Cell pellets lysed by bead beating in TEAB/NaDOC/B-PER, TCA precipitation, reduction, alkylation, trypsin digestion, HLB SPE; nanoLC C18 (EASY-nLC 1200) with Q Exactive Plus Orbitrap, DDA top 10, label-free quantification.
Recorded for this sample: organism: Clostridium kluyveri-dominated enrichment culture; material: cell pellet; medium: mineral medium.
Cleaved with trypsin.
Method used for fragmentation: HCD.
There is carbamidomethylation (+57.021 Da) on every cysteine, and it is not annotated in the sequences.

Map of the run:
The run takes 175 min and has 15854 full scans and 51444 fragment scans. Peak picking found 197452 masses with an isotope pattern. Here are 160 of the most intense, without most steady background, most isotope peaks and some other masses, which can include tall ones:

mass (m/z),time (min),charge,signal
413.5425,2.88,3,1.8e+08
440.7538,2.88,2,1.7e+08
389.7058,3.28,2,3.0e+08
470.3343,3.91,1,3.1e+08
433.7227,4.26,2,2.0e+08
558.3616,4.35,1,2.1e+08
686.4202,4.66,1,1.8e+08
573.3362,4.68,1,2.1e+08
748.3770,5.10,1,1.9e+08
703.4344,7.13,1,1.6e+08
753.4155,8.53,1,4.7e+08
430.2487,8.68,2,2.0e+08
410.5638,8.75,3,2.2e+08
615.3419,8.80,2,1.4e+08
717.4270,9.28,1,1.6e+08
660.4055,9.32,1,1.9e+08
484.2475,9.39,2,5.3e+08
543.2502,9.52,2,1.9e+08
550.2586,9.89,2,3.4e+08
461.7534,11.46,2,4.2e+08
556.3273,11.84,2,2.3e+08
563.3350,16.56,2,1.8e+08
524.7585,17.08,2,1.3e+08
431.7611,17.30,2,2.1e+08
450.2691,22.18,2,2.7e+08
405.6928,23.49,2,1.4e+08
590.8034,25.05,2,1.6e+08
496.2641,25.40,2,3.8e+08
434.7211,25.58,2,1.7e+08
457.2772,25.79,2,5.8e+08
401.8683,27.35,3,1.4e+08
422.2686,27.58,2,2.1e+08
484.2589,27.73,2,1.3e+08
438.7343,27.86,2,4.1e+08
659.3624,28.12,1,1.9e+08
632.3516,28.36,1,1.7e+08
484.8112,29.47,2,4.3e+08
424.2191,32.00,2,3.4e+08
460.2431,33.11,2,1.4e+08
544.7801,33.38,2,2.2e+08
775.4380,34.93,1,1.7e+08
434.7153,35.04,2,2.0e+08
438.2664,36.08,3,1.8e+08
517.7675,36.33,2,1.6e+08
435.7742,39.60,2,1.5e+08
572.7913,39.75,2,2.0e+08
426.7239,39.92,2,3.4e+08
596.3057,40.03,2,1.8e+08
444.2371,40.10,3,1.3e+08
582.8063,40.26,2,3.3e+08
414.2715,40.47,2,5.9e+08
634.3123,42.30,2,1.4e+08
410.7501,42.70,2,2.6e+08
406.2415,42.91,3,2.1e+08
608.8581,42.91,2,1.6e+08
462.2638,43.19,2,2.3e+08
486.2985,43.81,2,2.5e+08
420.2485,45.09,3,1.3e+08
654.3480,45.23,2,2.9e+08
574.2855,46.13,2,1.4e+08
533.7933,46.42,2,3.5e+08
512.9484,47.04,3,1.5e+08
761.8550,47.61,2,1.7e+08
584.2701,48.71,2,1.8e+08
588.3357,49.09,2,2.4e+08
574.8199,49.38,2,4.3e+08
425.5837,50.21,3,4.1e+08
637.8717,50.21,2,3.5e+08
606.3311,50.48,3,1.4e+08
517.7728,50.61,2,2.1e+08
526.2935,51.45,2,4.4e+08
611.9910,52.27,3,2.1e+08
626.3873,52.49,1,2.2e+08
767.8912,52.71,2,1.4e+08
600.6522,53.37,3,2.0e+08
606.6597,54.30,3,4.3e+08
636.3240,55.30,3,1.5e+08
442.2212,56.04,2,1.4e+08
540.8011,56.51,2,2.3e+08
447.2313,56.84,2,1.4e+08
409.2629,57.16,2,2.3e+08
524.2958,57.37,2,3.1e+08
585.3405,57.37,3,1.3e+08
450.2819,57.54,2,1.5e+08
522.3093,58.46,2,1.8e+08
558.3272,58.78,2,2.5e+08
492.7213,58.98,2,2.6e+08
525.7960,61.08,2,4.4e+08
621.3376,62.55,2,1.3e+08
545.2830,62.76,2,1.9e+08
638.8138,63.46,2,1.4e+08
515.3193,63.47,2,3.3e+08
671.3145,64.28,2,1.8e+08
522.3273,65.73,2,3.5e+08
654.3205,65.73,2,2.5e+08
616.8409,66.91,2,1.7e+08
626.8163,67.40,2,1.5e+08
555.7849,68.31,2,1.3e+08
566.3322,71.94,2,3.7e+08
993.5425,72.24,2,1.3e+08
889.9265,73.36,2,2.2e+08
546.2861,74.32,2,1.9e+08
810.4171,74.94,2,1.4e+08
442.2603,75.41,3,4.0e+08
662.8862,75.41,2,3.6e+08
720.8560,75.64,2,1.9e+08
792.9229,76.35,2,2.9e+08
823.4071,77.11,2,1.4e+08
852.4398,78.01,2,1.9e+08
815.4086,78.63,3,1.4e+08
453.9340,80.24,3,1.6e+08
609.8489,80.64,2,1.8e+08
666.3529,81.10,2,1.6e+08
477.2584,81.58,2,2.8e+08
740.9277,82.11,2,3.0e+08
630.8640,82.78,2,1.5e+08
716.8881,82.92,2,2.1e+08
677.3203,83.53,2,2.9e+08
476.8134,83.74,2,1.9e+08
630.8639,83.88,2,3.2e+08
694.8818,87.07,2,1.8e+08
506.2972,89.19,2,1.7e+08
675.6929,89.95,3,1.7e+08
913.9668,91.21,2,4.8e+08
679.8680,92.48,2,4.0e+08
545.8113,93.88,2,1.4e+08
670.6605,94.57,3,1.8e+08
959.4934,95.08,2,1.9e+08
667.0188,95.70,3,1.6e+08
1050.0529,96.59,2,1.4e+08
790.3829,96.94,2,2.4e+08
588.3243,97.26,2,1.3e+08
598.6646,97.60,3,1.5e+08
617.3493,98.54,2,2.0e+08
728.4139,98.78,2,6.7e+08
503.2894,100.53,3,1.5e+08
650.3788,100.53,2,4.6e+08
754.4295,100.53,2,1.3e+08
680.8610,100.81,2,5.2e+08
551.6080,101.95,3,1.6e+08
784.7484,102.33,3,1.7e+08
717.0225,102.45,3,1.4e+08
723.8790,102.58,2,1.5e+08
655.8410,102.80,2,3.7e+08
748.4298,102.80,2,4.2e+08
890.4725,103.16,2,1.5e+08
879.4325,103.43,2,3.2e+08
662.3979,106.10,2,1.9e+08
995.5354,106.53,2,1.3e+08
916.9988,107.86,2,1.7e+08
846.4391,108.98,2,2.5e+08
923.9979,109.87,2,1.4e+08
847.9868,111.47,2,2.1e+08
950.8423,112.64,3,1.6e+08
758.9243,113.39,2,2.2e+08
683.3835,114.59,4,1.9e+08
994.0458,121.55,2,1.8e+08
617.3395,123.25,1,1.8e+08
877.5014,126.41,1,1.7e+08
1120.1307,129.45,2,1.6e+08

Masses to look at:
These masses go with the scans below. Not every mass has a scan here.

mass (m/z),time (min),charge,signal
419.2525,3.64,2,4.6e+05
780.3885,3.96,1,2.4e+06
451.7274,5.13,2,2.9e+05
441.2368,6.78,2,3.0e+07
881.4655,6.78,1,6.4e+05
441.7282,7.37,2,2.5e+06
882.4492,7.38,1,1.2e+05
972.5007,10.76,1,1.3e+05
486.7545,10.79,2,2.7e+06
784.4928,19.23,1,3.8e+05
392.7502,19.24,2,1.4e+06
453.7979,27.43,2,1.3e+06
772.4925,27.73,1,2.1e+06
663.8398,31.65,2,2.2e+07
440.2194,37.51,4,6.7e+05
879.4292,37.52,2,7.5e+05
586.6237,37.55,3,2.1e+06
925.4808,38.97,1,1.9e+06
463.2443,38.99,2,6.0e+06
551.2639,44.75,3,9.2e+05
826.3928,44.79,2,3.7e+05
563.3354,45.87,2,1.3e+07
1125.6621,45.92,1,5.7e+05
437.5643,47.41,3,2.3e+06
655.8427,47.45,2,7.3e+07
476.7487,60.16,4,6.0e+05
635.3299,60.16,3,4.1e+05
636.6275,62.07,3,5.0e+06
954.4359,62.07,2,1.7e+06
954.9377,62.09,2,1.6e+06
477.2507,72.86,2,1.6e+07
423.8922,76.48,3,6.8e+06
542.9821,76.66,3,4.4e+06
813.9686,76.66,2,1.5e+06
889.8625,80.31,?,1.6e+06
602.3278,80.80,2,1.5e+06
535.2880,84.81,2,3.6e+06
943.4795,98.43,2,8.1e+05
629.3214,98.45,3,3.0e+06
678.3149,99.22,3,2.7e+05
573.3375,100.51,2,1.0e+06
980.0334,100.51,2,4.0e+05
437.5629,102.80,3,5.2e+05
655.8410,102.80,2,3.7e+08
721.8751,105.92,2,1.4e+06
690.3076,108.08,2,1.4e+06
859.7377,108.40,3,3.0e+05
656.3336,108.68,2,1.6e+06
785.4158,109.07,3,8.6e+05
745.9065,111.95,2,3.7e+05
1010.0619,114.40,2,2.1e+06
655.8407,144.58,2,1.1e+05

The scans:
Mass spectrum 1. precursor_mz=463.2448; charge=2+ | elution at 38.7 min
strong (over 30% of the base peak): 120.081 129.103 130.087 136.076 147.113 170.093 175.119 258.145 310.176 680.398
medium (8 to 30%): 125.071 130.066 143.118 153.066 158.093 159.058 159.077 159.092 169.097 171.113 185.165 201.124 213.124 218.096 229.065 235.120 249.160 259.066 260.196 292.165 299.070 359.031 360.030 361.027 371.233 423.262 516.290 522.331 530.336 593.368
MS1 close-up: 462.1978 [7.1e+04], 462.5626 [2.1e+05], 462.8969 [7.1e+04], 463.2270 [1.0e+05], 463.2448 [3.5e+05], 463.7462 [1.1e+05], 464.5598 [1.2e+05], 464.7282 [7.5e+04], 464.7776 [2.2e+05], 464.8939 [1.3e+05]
ID: NMSAVLYK, probability 99%
Peak labels: 129.103 [y1-H2O], 130.087 [y1-NH3], 136.076 [imm(Y)], 147.113 [y1], 218.096 [a2], 229.065 [b2-NH3], 258.145 [int(SAV)], 292.165 [y2-H2O], 310.176 [y2], 371.233 [int(SAVL)], 423.262 [y3], 522.331 [y4], 593.368 [y5], 680.398 [y6]

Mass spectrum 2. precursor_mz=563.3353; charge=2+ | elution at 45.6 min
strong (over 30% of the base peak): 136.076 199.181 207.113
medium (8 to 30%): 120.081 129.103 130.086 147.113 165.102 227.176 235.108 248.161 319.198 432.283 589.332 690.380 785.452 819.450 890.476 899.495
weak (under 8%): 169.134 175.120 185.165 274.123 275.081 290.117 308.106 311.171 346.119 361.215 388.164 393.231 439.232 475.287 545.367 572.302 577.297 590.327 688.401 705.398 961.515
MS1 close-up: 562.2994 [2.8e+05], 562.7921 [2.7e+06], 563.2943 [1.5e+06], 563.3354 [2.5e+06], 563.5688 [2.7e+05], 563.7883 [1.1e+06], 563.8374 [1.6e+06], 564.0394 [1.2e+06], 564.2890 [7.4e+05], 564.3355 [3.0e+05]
ID: LINPVNQSIK, probability 99%
Peak labels: 129.103 [y1-H2O], 130.086 [y1-NH3], 147.113 [y1], 199.181 [a2], 227.176 [b2], 311.171 [int(NPV)], 393.231 [y7^2+], 439.232 [int(PVNQ)], 475.287 [y4], 572.302 [y5-NH3], 589.332 [y5], 688.401 [y6], 785.452 [y7], 899.495 [y8]

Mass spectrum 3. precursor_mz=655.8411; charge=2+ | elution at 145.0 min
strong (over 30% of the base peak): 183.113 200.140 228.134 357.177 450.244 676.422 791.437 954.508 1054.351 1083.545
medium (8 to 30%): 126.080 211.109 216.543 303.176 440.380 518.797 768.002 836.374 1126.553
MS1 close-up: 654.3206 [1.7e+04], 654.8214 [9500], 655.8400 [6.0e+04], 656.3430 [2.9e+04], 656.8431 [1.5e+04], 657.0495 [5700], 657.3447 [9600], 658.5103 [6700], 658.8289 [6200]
ID: NLEYDLIFAGR, probability 99%
Peak labels: 200.140 [a2], 211.109 [b2-NH3], 228.134 [b2], 303.176 [y3], 357.177 [b3], 450.244 [y4], 676.422 [y6], 791.437 [y7], 954.508 [y8], 1083.545 [y9]

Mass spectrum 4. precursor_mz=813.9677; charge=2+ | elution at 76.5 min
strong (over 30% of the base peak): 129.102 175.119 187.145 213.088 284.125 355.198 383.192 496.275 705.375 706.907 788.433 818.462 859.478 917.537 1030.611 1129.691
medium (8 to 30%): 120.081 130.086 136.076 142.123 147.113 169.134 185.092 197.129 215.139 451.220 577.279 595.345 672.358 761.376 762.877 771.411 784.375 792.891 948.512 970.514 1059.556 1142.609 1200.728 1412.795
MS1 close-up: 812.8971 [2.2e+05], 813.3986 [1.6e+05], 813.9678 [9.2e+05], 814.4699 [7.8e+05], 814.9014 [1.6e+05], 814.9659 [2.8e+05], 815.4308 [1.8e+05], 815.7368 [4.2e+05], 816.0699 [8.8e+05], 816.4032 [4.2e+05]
ID: ITPDAVLVIKDDTVK, probability 99%
Peak labels: 129.102 [y1-H2O], 130.086 [y1-NH3], 147.113 [y1], 185.092 [int(PD-CO)], 187.145 [a2], 197.129 [b2-H2O], 213.088 [int(PD)], 215.139 [b2], 284.125 [int(PDA)], 383.192 [int(PDAV)], 496.275 [int(PDAVL)], 577.279 [y5], 595.345 [int(PDAVLV)], 705.375 [y6], 706.907 [y13^2+], 818.462 [y7], 917.537 [y8], 1030.611 [y9], 1129.691 [y10], 1200.728 [y11], 1412.795 [y13]

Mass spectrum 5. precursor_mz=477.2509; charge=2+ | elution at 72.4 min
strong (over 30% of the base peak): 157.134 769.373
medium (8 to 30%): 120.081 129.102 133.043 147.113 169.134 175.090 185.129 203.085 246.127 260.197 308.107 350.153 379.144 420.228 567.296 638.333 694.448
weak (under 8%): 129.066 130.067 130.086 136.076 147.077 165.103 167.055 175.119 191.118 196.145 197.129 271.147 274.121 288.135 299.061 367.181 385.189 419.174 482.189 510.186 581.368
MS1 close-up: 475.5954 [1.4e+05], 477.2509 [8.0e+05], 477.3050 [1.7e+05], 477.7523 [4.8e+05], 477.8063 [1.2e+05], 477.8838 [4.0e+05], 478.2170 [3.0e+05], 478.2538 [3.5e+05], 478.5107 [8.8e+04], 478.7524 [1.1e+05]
ID: AIMAFCLK, probability 99%
Peak labels: 120.081 [imm(F)], 129.102 [y1-H2O], 130.086 [y1-NH3], 133.043 [imm(C(cam))], 147.113 [y1], 157.134 [a2], 175.090 [int(MA-CO)], 185.129 [b2], 203.085 [int(MA)], 246.127 [int(CL-CO)], 260.197 [y2], 274.121 [int(CL)], 308.107 [int(FC)], 350.153 [int(MAF)], 379.144 [int(AFC)], 385.189 [y6^2+], 420.228 [y3], 510.186 [int(MAFC)], 567.296 [y4], 638.333 [y5], 769.373 [y6]

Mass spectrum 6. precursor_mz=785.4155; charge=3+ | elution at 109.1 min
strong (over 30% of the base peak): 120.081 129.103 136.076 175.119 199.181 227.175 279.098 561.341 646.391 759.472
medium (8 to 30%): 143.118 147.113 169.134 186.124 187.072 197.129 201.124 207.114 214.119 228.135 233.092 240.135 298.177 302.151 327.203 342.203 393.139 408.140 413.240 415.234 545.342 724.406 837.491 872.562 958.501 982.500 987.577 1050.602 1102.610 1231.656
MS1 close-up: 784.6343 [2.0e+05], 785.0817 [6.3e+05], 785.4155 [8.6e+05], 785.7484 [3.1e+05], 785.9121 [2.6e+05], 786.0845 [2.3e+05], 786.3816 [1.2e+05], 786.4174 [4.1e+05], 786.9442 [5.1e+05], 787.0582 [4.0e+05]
ID: IIYNDFVEKEDDIITGTVIR as its M+1 isotope, probability 99%
Peak labels: 120.081 [imm(F)], 136.076 [imm(Y)], 175.119 [y1], 199.181 [a2], 201.124 [int(TV)], 227.175 [b2], 342.203 [int(DII)], 393.139 [int(YND)], 545.342 [y5], 646.391 [y6], 759.472 [y7], 872.562 [y8], 982.500 [y17^2+], 987.577 [y9], 1102.610 [y10], 1231.656 [y11]

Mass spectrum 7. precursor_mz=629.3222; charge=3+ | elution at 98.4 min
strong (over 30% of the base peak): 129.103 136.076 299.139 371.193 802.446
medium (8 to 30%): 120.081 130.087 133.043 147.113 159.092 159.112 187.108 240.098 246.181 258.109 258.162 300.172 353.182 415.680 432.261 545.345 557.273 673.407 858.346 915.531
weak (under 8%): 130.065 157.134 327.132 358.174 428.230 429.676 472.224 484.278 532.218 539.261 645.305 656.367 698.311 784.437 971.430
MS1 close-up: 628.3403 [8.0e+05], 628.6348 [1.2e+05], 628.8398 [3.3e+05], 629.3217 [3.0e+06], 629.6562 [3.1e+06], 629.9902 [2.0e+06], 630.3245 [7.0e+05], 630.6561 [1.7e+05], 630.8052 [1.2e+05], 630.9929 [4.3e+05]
ID: YYKENCLIEQLWVK, probability 99%
Peak labels: 129.103 [y1-H2O], 130.087 [y1-NH3], 133.043 [imm(C(cam))], 136.076 [imm(Y)], 147.113 [y1], 159.092 [imm(W)], 240.098 [int(EQ-H2O)], 246.181 [y2], 258.109 [int(EQ)], 299.139 [a2], 300.172 [int(LW)], 327.132 [b2], 353.182 [int(IEQ-H2O)], 371.193 [int(IEQ)], 428.230 [int(QLW)], 429.676 [b6^2+], 432.261 [y3], 484.278 [int(LIEQ)], 532.218 [int(KENC)], 545.345 [y4], 557.273 [int(EQLW)], 673.407 [y5], 698.311 [b5], 784.437 [y6-H2O], 802.446 [y6], 858.346 [b6], 915.531 [y7], 971.430 [b7]

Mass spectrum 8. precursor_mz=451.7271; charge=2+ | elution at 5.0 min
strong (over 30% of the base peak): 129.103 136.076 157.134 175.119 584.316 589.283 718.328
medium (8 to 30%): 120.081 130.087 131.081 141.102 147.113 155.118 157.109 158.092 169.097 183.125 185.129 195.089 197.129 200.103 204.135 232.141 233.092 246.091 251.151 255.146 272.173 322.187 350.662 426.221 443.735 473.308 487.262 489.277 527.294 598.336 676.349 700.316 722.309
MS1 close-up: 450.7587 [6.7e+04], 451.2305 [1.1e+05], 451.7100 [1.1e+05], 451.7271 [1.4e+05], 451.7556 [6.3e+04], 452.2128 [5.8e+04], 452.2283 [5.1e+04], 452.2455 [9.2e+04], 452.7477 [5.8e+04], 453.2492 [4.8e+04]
ID: AIEYGHGR, probability 99%
Peak labels: 136.076 [imm(Y)], 157.109 [y1-H2O], 157.134 [a2], 158.092 [y1-NH3], 175.119 [y1], 185.129 [b2], 195.089 [int(GH)], 232.141 [y2], 350.662 [y6-H2O^2+], 426.221 [y4], 589.283 [y5], 700.316 [y6-H2O], 718.328 [y6]

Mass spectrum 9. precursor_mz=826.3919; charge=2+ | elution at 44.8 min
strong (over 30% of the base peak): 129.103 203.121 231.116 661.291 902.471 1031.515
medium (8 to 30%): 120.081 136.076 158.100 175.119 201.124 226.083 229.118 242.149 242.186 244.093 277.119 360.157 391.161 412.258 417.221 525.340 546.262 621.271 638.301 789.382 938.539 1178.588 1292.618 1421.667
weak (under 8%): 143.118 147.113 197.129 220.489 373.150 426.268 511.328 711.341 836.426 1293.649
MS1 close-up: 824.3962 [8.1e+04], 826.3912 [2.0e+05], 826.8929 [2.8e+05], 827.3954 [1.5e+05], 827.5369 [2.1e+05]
ID: MVENFEIKDEQNR, probability 99%
Peak labels: 120.081 [imm(F)], 175.119 [y1], 201.124 [int(VE-CO)], 203.121 [a2], 226.083 [int(EN-H2O)], 229.118 [int(VE)], 231.116 [b2], 242.186 [int(IK)], 244.093 [int(EN)], 277.119 [int(FE)], 360.157 [b3], 373.150 [int(ENF-H2O)], 391.161 [int(ENF)], 417.221 [y3], 546.262 [y4], 621.271 [b5], 638.301 [y10-NH3^2+], 661.291 [y5], 711.341 [y11^2+], 789.382 [y6], 902.471 [y7], 1031.515 [y8], 1178.588 [y9], 1292.618 [y10], 1421.667 [y11]

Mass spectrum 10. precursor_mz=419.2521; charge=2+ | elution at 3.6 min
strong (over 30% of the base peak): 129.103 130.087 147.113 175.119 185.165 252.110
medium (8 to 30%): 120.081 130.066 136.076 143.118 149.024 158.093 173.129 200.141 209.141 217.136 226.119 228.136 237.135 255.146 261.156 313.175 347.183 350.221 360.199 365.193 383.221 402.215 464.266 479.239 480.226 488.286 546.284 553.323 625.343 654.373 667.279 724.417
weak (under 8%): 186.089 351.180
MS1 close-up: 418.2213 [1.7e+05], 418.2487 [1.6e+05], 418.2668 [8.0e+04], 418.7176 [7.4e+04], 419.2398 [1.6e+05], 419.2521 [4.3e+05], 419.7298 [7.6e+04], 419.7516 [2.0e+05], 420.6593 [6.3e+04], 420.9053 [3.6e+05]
ID: IVHNLNK, probability 99%
Peak labels: 129.103 [y1-H2O], 130.087 [y1-NH3], 147.113 [y1], 185.165 [a2], 261.156 [y2], 313.175 [y5^2+], 350.221 [b3], 351.180 [int(VHN)], 365.193 [int(HNL)], 464.266 [b4], 479.239 [int(HNLN)], 488.286 [y4], 625.343 [y5], 724.417 [y6]

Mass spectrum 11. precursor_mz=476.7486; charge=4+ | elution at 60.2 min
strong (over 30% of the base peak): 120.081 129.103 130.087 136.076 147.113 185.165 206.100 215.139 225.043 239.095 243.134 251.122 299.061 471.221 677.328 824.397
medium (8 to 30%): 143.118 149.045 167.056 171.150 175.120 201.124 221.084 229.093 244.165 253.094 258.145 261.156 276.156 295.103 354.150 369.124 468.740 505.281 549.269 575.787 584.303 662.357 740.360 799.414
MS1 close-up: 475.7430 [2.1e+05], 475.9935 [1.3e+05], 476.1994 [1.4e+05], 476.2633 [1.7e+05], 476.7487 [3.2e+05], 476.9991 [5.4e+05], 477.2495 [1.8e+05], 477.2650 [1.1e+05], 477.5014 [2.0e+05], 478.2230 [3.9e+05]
ID: LENNLAVVDHHICIEK, probability 99%
Peak labels: 129.103 [y1-H2O], 130.087 [y1-NH3], 147.113 [y1], 215.139 [a2], 243.134 [b2], 258.145 [y2-H2O], 276.156 [y2], 468.740 [y7^2+], 471.221 [b4], 549.269 [y4], 575.787 [y9^2+], 584.303 [b5], 662.357 [y5], 799.414 [y6]

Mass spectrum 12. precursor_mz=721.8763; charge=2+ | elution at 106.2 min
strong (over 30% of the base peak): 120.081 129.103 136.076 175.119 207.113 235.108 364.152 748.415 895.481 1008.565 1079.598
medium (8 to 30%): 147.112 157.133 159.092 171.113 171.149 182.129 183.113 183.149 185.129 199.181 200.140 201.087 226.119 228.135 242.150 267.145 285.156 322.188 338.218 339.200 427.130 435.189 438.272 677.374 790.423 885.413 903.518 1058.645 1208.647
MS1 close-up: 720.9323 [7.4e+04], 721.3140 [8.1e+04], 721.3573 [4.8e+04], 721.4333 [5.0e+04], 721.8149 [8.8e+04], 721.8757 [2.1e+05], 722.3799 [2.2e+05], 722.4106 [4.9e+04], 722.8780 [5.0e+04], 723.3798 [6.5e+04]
ID: AYEALFANQLFR, probability 99%
Peak labels: 120.081 [imm(F)], 136.076 [imm(Y)], 157.133 [int(AL-CO)], 175.119 [y1], 185.129 [int(AL)], 201.087 [int(EA)], 207.113 [a2], 235.108 [b2], 242.150 [int(QL)], 322.188 [y2], 364.152 [b3], 435.189 [b4], 677.374 [y5], 748.415 [y6], 895.481 [y7], 1008.565 [y8], 1079.598 [y9], 1208.647 [y10]

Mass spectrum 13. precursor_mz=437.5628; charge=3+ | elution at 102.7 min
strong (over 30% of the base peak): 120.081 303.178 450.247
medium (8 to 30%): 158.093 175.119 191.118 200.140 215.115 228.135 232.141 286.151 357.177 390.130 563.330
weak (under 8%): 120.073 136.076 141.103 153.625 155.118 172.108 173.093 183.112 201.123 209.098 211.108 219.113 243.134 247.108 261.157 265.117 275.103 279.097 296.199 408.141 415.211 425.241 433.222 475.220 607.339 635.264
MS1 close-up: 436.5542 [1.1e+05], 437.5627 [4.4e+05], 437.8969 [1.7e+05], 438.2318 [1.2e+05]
The same neutral mass as scan 3, in a different charge state, but 42 min earlier. Recurring here: that scan's b2, b3, y3 and y4.
ID: NLEYDLIFAGR, probability 99%
Peak labels: 120.081 [imm(F)], 136.076 [imm(Y)], 158.093 [y1-NH3], 175.119 [y1], 191.118 [int(FA-CO)], 200.140 [a2], 211.108 [b2-NH3], 215.115 [y2-NH3], 219.113 [int(FA)], 228.135 [b2], 232.141 [y2], 243.134 [int(LE)], 279.097 [int(YD)], 286.151 [y3-NH3], 303.178 [y3], 357.177 [b3], 390.130 [int(EYD-H2O)], 408.141 [int(EYD)], 433.222 [y4-NH3], 450.247 [y4], 563.330 [y5], 635.264 [b5]

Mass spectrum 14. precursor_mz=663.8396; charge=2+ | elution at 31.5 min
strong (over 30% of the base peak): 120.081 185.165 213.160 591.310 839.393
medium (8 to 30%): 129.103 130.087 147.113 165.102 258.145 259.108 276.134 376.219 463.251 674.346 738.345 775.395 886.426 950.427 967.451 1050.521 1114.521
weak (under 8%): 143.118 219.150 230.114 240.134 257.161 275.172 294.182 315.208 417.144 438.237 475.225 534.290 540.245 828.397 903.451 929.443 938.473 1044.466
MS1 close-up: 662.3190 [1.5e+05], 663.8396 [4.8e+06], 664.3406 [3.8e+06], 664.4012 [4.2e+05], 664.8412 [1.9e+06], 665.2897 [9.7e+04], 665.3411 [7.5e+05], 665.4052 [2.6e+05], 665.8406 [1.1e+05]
ID: IVFQTM[Oxidation]GASTQK, probability 99%
Peak labels: 120.081 [imm(F)], 129.103 [y1-H2O], 130.087 [y1-NH3], 147.113 [y1], 185.165 [a2], 213.160 [b2], 230.114 [int(QT)], 257.161 [y2-H2O], 258.145 [y2-NH3], 275.172 [y2], 276.134 [int(FQ)], 376.219 [y3], 463.251 [y4], 475.225 [y9-H2O^2+], 534.290 [y5], 591.310 [y6], 674.346 [y7-CH4SO], 738.345 [y7], 775.395 [y8-CH4SO], 839.393 [y8], 903.451 [y9-CH4SO], 950.427 [y9-NH3], 967.451 [y9], 1050.521 [y10-CH4SO], 1114.521 [y10]

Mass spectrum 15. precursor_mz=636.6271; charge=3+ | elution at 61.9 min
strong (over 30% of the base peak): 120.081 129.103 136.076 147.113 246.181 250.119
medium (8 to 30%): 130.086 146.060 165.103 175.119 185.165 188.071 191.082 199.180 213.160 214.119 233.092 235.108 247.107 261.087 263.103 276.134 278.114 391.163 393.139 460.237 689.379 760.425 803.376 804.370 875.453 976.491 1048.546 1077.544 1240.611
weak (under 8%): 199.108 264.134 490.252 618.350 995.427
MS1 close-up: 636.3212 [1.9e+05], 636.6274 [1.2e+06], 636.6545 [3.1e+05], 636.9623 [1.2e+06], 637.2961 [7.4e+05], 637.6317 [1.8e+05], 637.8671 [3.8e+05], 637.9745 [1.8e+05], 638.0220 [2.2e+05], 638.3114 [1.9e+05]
ID: NYDFQYTTDAAKEDVK, probability 99%
Peak labels: 120.081 [imm(F)], 129.103 [y1-H2O], 130.086 [y1-NH3], 136.076 [imm(Y)], 147.113 [y1], 235.108 [int(DF-CO)], 246.181 [y2], 250.119 [a2], 261.087 [b2-NH3], 263.103 [int(DF)], 276.134 [int(FQ)], 278.114 [b2], 391.163 [int(DFQ)], 393.139 [b3], 490.252 [y4], 618.350 [y5], 689.379 [y6], 760.425 [y7], 875.453 [y8], 976.491 [y9], 1077.544 [y10], 1240.611 [y11]

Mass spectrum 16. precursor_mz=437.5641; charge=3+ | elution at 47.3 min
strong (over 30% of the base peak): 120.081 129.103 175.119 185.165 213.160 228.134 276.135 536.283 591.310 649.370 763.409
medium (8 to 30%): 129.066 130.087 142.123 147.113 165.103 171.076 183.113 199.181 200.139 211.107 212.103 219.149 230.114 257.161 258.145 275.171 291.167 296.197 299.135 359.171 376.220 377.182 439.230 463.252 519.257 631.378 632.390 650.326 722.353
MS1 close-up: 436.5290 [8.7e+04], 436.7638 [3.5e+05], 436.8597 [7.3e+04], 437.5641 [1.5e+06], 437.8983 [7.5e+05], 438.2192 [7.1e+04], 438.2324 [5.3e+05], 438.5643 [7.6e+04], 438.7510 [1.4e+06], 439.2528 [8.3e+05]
Relative to scan 14, this peptide measures about 15.99 Da lighter. The peaks in common include that scan's b2, y1, y2, y3, y4 and y6. Moved by the same mass: that scan's y7 to 722.353.
ID: IVFQTMGASTQK, probability 99%
Peak labels: 120.081 [imm(F)], 129.103 [y1-H2O], 130.087 [y1-NH3], 147.113 [y1], 185.165 [a2], 213.160 [b2], 257.161 [y2-H2O], 258.145 [y2-NH3], 275.171 [y2], 359.171 [int(FQT-H2O)], 376.220 [y3], 377.182 [int(FQT)], 463.252 [y4], 591.310 [y6], 722.353 [y7]

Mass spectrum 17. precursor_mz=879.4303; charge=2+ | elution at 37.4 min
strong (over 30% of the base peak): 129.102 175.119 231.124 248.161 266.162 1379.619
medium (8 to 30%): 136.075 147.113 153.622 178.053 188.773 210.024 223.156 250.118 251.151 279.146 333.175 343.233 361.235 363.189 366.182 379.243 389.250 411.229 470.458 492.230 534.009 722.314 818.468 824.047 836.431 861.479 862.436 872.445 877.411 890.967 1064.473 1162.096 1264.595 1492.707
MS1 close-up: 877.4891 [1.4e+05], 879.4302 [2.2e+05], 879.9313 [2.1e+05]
ID: KHIDSINDITEEDTK, probability 99%
Peak labels: 129.102 [y1-H2O], 147.113 [y1], 248.161 [y2], 266.162 [b2], 361.235 [b3-H2O], 363.189 [y3], 379.243 [b3], 492.230 [y4], 722.314 [y6], 1064.473 [y9], 1264.595 [y11], 1379.619 [y12], 1492.707 [y13]

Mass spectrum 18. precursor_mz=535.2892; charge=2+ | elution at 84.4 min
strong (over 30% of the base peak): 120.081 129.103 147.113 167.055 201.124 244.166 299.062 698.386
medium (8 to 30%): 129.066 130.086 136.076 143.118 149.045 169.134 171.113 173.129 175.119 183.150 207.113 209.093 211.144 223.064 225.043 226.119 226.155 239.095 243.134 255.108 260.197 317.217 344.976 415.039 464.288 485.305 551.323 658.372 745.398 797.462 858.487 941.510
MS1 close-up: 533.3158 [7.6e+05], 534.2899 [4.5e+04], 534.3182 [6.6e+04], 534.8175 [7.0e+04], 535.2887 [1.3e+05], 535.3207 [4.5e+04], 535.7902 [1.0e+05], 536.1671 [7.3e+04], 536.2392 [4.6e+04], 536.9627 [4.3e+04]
ID: GAGSVFSFGLK, probability 99%
Peak labels: 120.081 [imm(F)], 129.066 [b2], 129.103 [y1-H2O], 130.086 [y1-NH3], 147.113 [y1], 255.108 [b4-H2O], 260.197 [y2], 317.217 [y3], 464.288 [y4], 551.323 [y5], 698.386 [y6], 797.462 [y7], 941.510 [y9]

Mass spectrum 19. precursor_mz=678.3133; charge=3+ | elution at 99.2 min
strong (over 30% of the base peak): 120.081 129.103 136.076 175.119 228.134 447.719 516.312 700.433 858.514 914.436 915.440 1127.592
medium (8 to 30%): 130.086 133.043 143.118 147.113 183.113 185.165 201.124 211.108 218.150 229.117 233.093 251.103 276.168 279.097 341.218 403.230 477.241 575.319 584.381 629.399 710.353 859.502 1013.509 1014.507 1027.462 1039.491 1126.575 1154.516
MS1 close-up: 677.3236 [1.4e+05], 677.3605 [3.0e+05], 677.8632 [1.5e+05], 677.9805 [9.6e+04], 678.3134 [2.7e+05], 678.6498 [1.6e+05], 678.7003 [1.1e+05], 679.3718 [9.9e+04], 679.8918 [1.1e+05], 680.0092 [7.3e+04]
ID: YDTAADIKDWYDGELTR as its M+1 isotope, probability 85%
Peak labels: 136.076 [imm(Y)], 175.119 [y1], 251.103 [a2], 276.168 [y2], 279.097 [b2], 575.319 [y5], 1039.491 [y8], 1154.516 [y9]

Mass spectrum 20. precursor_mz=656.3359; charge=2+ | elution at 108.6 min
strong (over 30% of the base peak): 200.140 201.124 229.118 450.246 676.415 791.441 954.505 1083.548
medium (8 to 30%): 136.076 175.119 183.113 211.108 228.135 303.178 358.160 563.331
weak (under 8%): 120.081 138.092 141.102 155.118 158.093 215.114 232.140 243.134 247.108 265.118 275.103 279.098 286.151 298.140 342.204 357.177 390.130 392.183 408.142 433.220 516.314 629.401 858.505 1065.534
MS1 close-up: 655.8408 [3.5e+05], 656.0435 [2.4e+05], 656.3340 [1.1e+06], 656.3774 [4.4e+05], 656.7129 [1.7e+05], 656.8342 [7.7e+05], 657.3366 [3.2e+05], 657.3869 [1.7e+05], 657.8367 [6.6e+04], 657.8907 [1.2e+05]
ID: NLEYDLIFAGR as its M+1 isotope, probability 45%; else N[Deamidated]LEYDLIFAGR, probability 45%
Peak labels for the leading candidate: 120.081 [imm(F)], 136.076 [imm(Y)], 158.093 [y1-NH3], 175.119 [y1], 200.140 [a2], 201.124 [int(DL-CO)], 211.108 [b2-NH3], 215.114 [y2-NH3], 228.135 [b2], 229.118 [int(DL)], 232.140 [y2], 243.134 [int(LE)], 279.098 [int(YD)], 286.151 [y3-NH3], 303.178 [y3], 342.204 [int(DLI)], 357.177 [b3], 390.130 [int(EYD-H2O)], 392.183 [int(YDL)], 408.142 [int(EYD)], 433.220 [y4-NH3], 450.246 [y4], 563.331 [y5], 676.415 [y6], 791.441 [y7], 954.505 [y8], 1065.534 [y9-H2O], 1083.548 [y9]

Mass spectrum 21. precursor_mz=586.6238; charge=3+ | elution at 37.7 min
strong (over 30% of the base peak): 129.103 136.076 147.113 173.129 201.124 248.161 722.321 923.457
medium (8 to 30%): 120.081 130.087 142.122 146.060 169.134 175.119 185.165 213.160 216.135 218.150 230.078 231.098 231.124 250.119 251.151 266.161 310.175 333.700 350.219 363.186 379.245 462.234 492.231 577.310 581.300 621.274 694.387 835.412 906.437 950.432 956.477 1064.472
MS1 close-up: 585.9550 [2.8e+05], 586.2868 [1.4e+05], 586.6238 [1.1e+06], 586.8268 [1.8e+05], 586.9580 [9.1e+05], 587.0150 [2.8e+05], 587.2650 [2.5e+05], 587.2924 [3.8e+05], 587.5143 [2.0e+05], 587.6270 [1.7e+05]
The same neutral mass as scan 17, in a different charge state and at about the same time. The peaks in common include scan 17's b2, b3, y1, y2, y3, y4, y6 and y9.
ID: KHIDSINDITEEDTK, probability 99%
Peak labels: 129.103 [y1-H2O], 130.087 [y1-NH3], 147.113 [y1], 173.129 [int(SI-CO)], 201.124 [int(SI)], 230.078 [int(ND)], 231.098 [int(TE)], 248.161 [y2], 251.151 [int(HI)], 266.161 [b2], 363.186 [y3], 379.245 [b3], 462.234 [b8^2+], 492.231 [y4], 581.300 [b5], 621.274 [y5], 694.387 [b6], 722.321 [y6], 835.412 [y7], 906.437 [b8-NH3], 923.457 [b8], 950.432 [y8], 1064.472 [y9]

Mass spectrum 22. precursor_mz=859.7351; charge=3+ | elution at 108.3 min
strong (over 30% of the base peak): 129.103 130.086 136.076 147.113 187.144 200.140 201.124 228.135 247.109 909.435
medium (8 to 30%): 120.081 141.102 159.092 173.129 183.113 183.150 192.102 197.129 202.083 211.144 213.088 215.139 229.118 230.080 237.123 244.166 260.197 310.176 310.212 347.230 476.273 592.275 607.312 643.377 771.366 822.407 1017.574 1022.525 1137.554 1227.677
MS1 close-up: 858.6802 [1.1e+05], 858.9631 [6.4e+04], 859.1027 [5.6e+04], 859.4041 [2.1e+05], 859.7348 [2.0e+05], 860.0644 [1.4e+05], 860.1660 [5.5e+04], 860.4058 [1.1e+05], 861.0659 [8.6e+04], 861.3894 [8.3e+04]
ID: unidentified

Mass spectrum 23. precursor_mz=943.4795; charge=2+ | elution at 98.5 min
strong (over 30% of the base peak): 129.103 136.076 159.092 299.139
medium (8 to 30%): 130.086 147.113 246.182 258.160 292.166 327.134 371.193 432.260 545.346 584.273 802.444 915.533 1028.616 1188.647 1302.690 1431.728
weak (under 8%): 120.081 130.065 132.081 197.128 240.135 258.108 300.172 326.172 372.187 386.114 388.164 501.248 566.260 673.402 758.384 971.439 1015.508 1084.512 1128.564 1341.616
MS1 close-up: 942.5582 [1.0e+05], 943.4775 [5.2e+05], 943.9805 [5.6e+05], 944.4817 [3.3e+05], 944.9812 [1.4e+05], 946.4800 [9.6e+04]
The same neutral mass as scan 7, in a different charge state and at about the same time. Shared peaks include scan 7's b7, y1, y2, y3, y4, y5, y6 and y7.
ID: YYKENCLIEQLWVK, probability 99%
Peak labels: 129.103 [y1-H2O], 130.086 [y1-NH3], 136.076 [imm(Y)], 147.113 [y1], 159.092 [imm(W)], 246.182 [y2], 258.108 [int(EQ)], 292.166 [int(YK)], 299.139 [a2], 300.172 [int(LW)], 327.134 [b2], 371.193 [int(IEQ)], 372.187 [int(KEN)], 388.164 [int(NCL)], 432.260 [y3], 501.248 [int(NCLI)], 545.346 [y4], 566.260 [b4-H2O], 584.273 [b4], 673.402 [y5], 802.444 [y6], 915.533 [y7], 971.439 [b7], 1028.616 [y8], 1084.512 [b8], 1188.647 [y9], 1302.690 [y10], 1341.616 [b10], 1431.728 [y11]

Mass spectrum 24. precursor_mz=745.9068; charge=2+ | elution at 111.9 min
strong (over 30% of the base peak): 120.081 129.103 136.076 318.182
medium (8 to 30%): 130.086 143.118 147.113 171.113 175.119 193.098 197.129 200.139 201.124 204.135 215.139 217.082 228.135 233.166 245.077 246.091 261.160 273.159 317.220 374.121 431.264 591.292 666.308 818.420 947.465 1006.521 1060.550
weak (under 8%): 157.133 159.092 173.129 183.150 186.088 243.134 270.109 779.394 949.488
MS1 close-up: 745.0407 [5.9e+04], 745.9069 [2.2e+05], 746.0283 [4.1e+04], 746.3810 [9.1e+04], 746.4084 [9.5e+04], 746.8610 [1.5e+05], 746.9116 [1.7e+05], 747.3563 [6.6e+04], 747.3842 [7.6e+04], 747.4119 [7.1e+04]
ID: GIFIIENLCNLGK, probability 99%
Peak labels: 120.081 [imm(F)], 129.103 [y1-H2O], 130.086 [y1-NH3], 143.118 [a2], 147.113 [y1], 171.113 [b2], 200.139 [int(NL-CO)], 204.135 [y2], 215.139 [int(IE-CO)], 228.135 [int(NL)], 233.166 [int(IF-CO)], 243.134 [int(IE)], 261.160 [int(IF)], 317.220 [y3], 318.182 [b3], 431.264 [b4], 591.292 [y5], 818.420 [y7], 947.465 [y8], 1060.550 [b9]

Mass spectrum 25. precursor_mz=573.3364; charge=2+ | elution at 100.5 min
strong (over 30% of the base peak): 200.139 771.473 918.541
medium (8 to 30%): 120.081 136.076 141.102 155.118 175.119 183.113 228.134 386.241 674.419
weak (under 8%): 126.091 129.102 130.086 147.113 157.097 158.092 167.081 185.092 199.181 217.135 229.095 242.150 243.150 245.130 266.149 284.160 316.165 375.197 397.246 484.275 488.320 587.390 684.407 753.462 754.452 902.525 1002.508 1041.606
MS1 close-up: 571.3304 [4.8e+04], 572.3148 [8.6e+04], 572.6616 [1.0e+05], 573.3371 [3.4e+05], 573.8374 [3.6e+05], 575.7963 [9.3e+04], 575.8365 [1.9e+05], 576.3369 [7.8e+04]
ID: NIFPSVLSIR, probability 99%
Peak labels: 120.081 [imm(F)], 157.097 [int(PS-CO)], 158.092 [y1-NH3], 167.081 [int(PS-H2O)], 175.119 [y1], 185.092 [int(PS)], 200.139 [a2], 217.135 [int(FP-CO)], 228.134 [b2], 245.130 [int(FP)], 266.149 [int(PSV-H2O)], 284.160 [int(PSV)], 386.241 [y7^2+], 397.246 [int(PSVL)], 484.275 [int(PSVLS)], 488.320 [y4], 587.390 [y5], 674.419 [y6], 753.462 [y7-H2O], 754.452 [y7-NH3], 771.473 [y7], 918.541 [y8]

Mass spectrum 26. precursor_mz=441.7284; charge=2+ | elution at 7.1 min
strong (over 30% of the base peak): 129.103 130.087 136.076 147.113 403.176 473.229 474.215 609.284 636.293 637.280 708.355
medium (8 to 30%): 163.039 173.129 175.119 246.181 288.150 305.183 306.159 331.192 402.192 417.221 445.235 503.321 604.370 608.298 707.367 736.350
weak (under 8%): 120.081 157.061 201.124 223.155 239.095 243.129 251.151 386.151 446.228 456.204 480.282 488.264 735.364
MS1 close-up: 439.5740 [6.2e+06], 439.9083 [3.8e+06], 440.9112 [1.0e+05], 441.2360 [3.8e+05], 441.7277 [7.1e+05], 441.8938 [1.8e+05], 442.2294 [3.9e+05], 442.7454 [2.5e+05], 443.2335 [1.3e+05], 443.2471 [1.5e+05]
ID: RMN[Deamidated]AYVK, probability 98%
Peak labels: 129.103 [y1-H2O], 130.087 [y1-NH3], 136.076 [imm(Y)], 147.113 [y1], 246.181 [y2], 288.150 [b2], 386.151 [b3-NH3], 403.176 [b3], 456.204 [b4-H2O], 474.215 [b4], 480.282 [y4], 609.284 [a5], 637.280 [b5], 708.355 [a6], 736.350 [b6]

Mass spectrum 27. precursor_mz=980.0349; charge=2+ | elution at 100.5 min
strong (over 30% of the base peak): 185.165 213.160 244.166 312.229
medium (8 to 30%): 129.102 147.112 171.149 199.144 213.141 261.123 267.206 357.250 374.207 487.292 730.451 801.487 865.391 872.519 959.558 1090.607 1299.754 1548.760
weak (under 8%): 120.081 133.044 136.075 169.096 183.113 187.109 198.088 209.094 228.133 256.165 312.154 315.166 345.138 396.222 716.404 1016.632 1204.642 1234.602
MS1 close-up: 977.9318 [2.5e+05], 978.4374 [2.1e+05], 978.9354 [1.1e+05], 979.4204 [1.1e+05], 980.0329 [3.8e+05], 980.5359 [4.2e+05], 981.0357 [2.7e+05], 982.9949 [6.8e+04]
ID: IVVVGGTENMSAAPYLLPK, probability 99%
Peak labels: 129.102 [y1-H2O], 136.075 [imm(Y)], 147.112 [y1], 169.096 [int(AP)], 171.149 [int(VV-CO)], 185.165 [a2], 199.144 [int(VV)], 213.160 [b2], 244.166 [y2], 256.165 [int(VVG)], 261.123 [int(PY)], 312.229 [b3], 315.166 [int(VGGT)], 345.138 [int(TEN)], 357.250 [y3], 374.207 [int(PYL)], 487.292 [int(PYLL)], 730.451 [y6], 801.487 [y7], 872.519 [y8], 959.558 [y9], 1090.607 [y10], 1204.642 [y11]

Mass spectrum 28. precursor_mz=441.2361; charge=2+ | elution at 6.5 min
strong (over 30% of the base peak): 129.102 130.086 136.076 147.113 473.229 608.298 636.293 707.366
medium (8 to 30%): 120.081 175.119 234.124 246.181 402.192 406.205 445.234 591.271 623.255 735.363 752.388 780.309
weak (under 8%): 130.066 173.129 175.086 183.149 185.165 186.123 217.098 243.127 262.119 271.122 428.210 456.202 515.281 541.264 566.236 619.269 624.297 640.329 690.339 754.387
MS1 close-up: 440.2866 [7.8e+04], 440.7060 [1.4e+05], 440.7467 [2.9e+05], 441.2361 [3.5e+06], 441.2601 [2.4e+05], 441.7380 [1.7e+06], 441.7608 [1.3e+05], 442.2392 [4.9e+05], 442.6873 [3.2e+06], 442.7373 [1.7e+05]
Against scan 26, the neutral mass is about 0.98 Da lighter. Recurring here: scan 26's y1 and y2. Moved by the same mass: scan 26's b3 to 402.192, b4 to 473.229, b5 to 636.293, b6 to 735.363.
ID: RMNAYVK, probability 95%
Peak labels: 129.102 [y1-H2O], 130.086 [y1-NH3], 136.076 [imm(Y)], 147.113 [y1], 246.181 [y2], 271.122 [b2-NH3], 402.192 [b3], 445.234 [a4], 456.202 [b4-NH3], 473.229 [b4], 608.298 [a5], 619.269 [b5-NH3], 636.293 [b5], 707.366 [a6], 735.363 [b6]

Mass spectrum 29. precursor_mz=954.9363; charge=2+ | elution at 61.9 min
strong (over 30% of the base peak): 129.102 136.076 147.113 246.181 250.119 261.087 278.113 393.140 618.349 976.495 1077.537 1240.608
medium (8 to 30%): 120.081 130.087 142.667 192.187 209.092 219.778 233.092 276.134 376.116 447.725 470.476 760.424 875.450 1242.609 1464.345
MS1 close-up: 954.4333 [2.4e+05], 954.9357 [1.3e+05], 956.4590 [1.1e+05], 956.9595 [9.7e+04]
ID: NYDFQYTTDAAKEDVK as its M+1 isotope, probability 98%
Peak labels: 120.081 [imm(F)], 129.102 [y1-H2O], 130.087 [y1-NH3], 136.076 [imm(Y)], 147.113 [y1], 246.181 [y2], 250.119 [a2], 261.087 [b2-NH3], 276.134 [int(FQ)], 278.113 [b2], 376.116 [b3-NH3], 393.140 [b3], 618.349 [y5], 760.424 [y7], 875.450 [y8], 976.495 [y9], 1077.537 [y10], 1240.608 [y11]

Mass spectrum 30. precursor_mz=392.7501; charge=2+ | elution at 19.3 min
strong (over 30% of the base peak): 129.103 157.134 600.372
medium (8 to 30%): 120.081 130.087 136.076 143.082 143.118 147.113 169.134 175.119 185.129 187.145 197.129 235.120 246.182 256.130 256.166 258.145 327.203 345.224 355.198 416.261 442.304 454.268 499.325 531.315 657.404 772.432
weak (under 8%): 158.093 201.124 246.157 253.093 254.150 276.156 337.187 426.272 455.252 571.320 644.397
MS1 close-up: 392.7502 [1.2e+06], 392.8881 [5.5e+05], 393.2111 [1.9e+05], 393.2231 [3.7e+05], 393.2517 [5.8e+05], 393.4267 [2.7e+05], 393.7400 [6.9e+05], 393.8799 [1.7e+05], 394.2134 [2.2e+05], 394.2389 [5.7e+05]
ID: AITGPVVK, probability 85%
Peak labels: 129.103 [y1-H2O], 130.087 [y1-NH3], 147.113 [y1], 157.134 [a2], 185.129 [b2], 246.182 [y2], 254.150 [int(GPV)], 256.130 [int(TGP)], 355.198 [int(TGPV)], 442.304 [y4], 499.325 [y5], 600.372 [y6]

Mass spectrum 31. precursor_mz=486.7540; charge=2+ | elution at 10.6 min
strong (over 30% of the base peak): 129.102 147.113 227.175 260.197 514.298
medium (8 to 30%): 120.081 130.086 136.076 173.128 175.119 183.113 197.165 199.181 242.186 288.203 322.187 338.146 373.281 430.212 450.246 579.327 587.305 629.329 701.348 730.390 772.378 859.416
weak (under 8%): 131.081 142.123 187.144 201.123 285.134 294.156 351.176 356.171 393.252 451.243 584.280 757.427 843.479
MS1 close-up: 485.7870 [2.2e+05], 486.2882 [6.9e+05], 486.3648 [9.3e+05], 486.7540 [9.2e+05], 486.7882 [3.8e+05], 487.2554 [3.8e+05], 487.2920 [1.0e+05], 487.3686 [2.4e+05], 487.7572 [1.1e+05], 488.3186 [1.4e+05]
ID: LSANHQFR, probability 99%
Peak labels: 120.081 [imm(F)], 173.128 [a2], 175.119 [y1], 183.113 [b2-H2O], 201.123 [b2], 294.156 [y4^2+], 322.187 [y2], 351.176 [y5^2+], 430.212 [y7^2+], 450.246 [y3], 587.305 [y4], 701.348 [y5], 772.378 [y6], 859.416 [y7]

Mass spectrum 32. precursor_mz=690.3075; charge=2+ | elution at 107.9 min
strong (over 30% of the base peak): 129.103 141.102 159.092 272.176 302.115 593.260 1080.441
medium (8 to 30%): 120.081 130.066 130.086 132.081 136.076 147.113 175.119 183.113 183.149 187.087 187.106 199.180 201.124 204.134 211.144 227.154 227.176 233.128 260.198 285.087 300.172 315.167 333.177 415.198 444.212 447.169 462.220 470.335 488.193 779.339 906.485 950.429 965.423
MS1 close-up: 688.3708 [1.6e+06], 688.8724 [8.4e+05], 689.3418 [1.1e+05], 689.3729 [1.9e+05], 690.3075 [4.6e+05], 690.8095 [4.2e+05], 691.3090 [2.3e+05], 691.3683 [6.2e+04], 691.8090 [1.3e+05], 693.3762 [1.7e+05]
ID: IWDWWMEEGK, probability 99%
Peak labels: 129.103 [y1-H2O], 130.086 [y1-NH3], 147.113 [y1], 159.092 [imm(W)], 187.106 [y2-NH3], 204.134 [y2], 272.176 [a2], 300.172 [b2], 302.115 [int(WD)], 315.167 [y3-H2O], 333.177 [y3], 415.198 [b3], 444.212 [y4-H2O], 447.169 [int(WME)], 462.220 [y4], 488.193 [int(WDW)], 593.260 [y5], 779.339 [y6], 965.423 [y7], 1080.441 [y8]

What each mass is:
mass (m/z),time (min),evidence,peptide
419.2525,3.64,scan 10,IVHNLNK
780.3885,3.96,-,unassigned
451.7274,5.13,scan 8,AIEYGHGR
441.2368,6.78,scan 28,RMNAYVK
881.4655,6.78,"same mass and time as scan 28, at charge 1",RMNAYVK
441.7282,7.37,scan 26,RMN[Deamidated]AYVK
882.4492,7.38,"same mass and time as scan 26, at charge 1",RMN[Deamidated]AYVK
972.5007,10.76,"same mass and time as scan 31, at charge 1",LSANHQFR
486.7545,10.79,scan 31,LSANHQFR
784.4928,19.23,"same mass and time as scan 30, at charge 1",AITGPVVK
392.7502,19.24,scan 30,AITGPVVK
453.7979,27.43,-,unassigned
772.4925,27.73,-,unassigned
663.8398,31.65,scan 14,IVFQTM[Oxidation]GASTQK
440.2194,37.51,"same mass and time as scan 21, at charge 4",KHIDSINDITEEDTK
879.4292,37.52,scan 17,KHIDSINDITEEDTK
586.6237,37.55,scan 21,KHIDSINDITEEDTK
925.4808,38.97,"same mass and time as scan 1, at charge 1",NMSAVLYK
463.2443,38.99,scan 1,NMSAVLYK
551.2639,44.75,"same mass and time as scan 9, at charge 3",MVENFEIKDEQNR
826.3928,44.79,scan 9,MVENFEIKDEQNR
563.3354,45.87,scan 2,LINPVNQSIK
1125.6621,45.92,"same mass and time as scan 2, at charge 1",LINPVNQSIK
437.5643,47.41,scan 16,IVFQTMGASTQK
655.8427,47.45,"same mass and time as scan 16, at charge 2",IVFQTMGASTQK
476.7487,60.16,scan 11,LENNLAVVDHHICIEK
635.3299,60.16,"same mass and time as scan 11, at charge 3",LENNLAVVDHHICIEK
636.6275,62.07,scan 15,NYDFQYTTDAAKEDVK
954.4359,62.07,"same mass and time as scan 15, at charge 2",NYDFQYTTDAAKEDVK
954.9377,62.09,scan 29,NYDFQYTTDAAKEDVK as its M+1 isotope
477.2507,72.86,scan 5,AIMAFCLK
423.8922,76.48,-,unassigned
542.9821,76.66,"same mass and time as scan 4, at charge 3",ITPDAVLVIKDDTVK
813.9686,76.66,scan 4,ITPDAVLVIKDDTVK
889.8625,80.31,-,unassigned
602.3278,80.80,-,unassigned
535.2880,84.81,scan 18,GAGSVFSFGLK
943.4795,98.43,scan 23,YYKENCLIEQLWVK
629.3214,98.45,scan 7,YYKENCLIEQLWVK
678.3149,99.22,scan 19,YDTAADIKDWYDGELTR as its M+1 isotope
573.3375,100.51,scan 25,NIFPSVLSIR
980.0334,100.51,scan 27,IVVVGGTENMSAAPYLLPK
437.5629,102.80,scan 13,NLEYDLIFAGR
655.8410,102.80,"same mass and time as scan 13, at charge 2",NLEYDLIFAGR
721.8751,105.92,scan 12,AYEALFANQLFR
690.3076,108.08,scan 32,IWDWWMEEGK
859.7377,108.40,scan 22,unassigned
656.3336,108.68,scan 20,NLEYDLIFAGR as its M+1 isotope (uncertain)
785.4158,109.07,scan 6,IIYNDFVEKEDDIITGTVIR as its M+1 isotope
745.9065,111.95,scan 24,GIFIIENLCNLGK
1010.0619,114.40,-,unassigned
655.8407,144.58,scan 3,NLEYDLIFAGR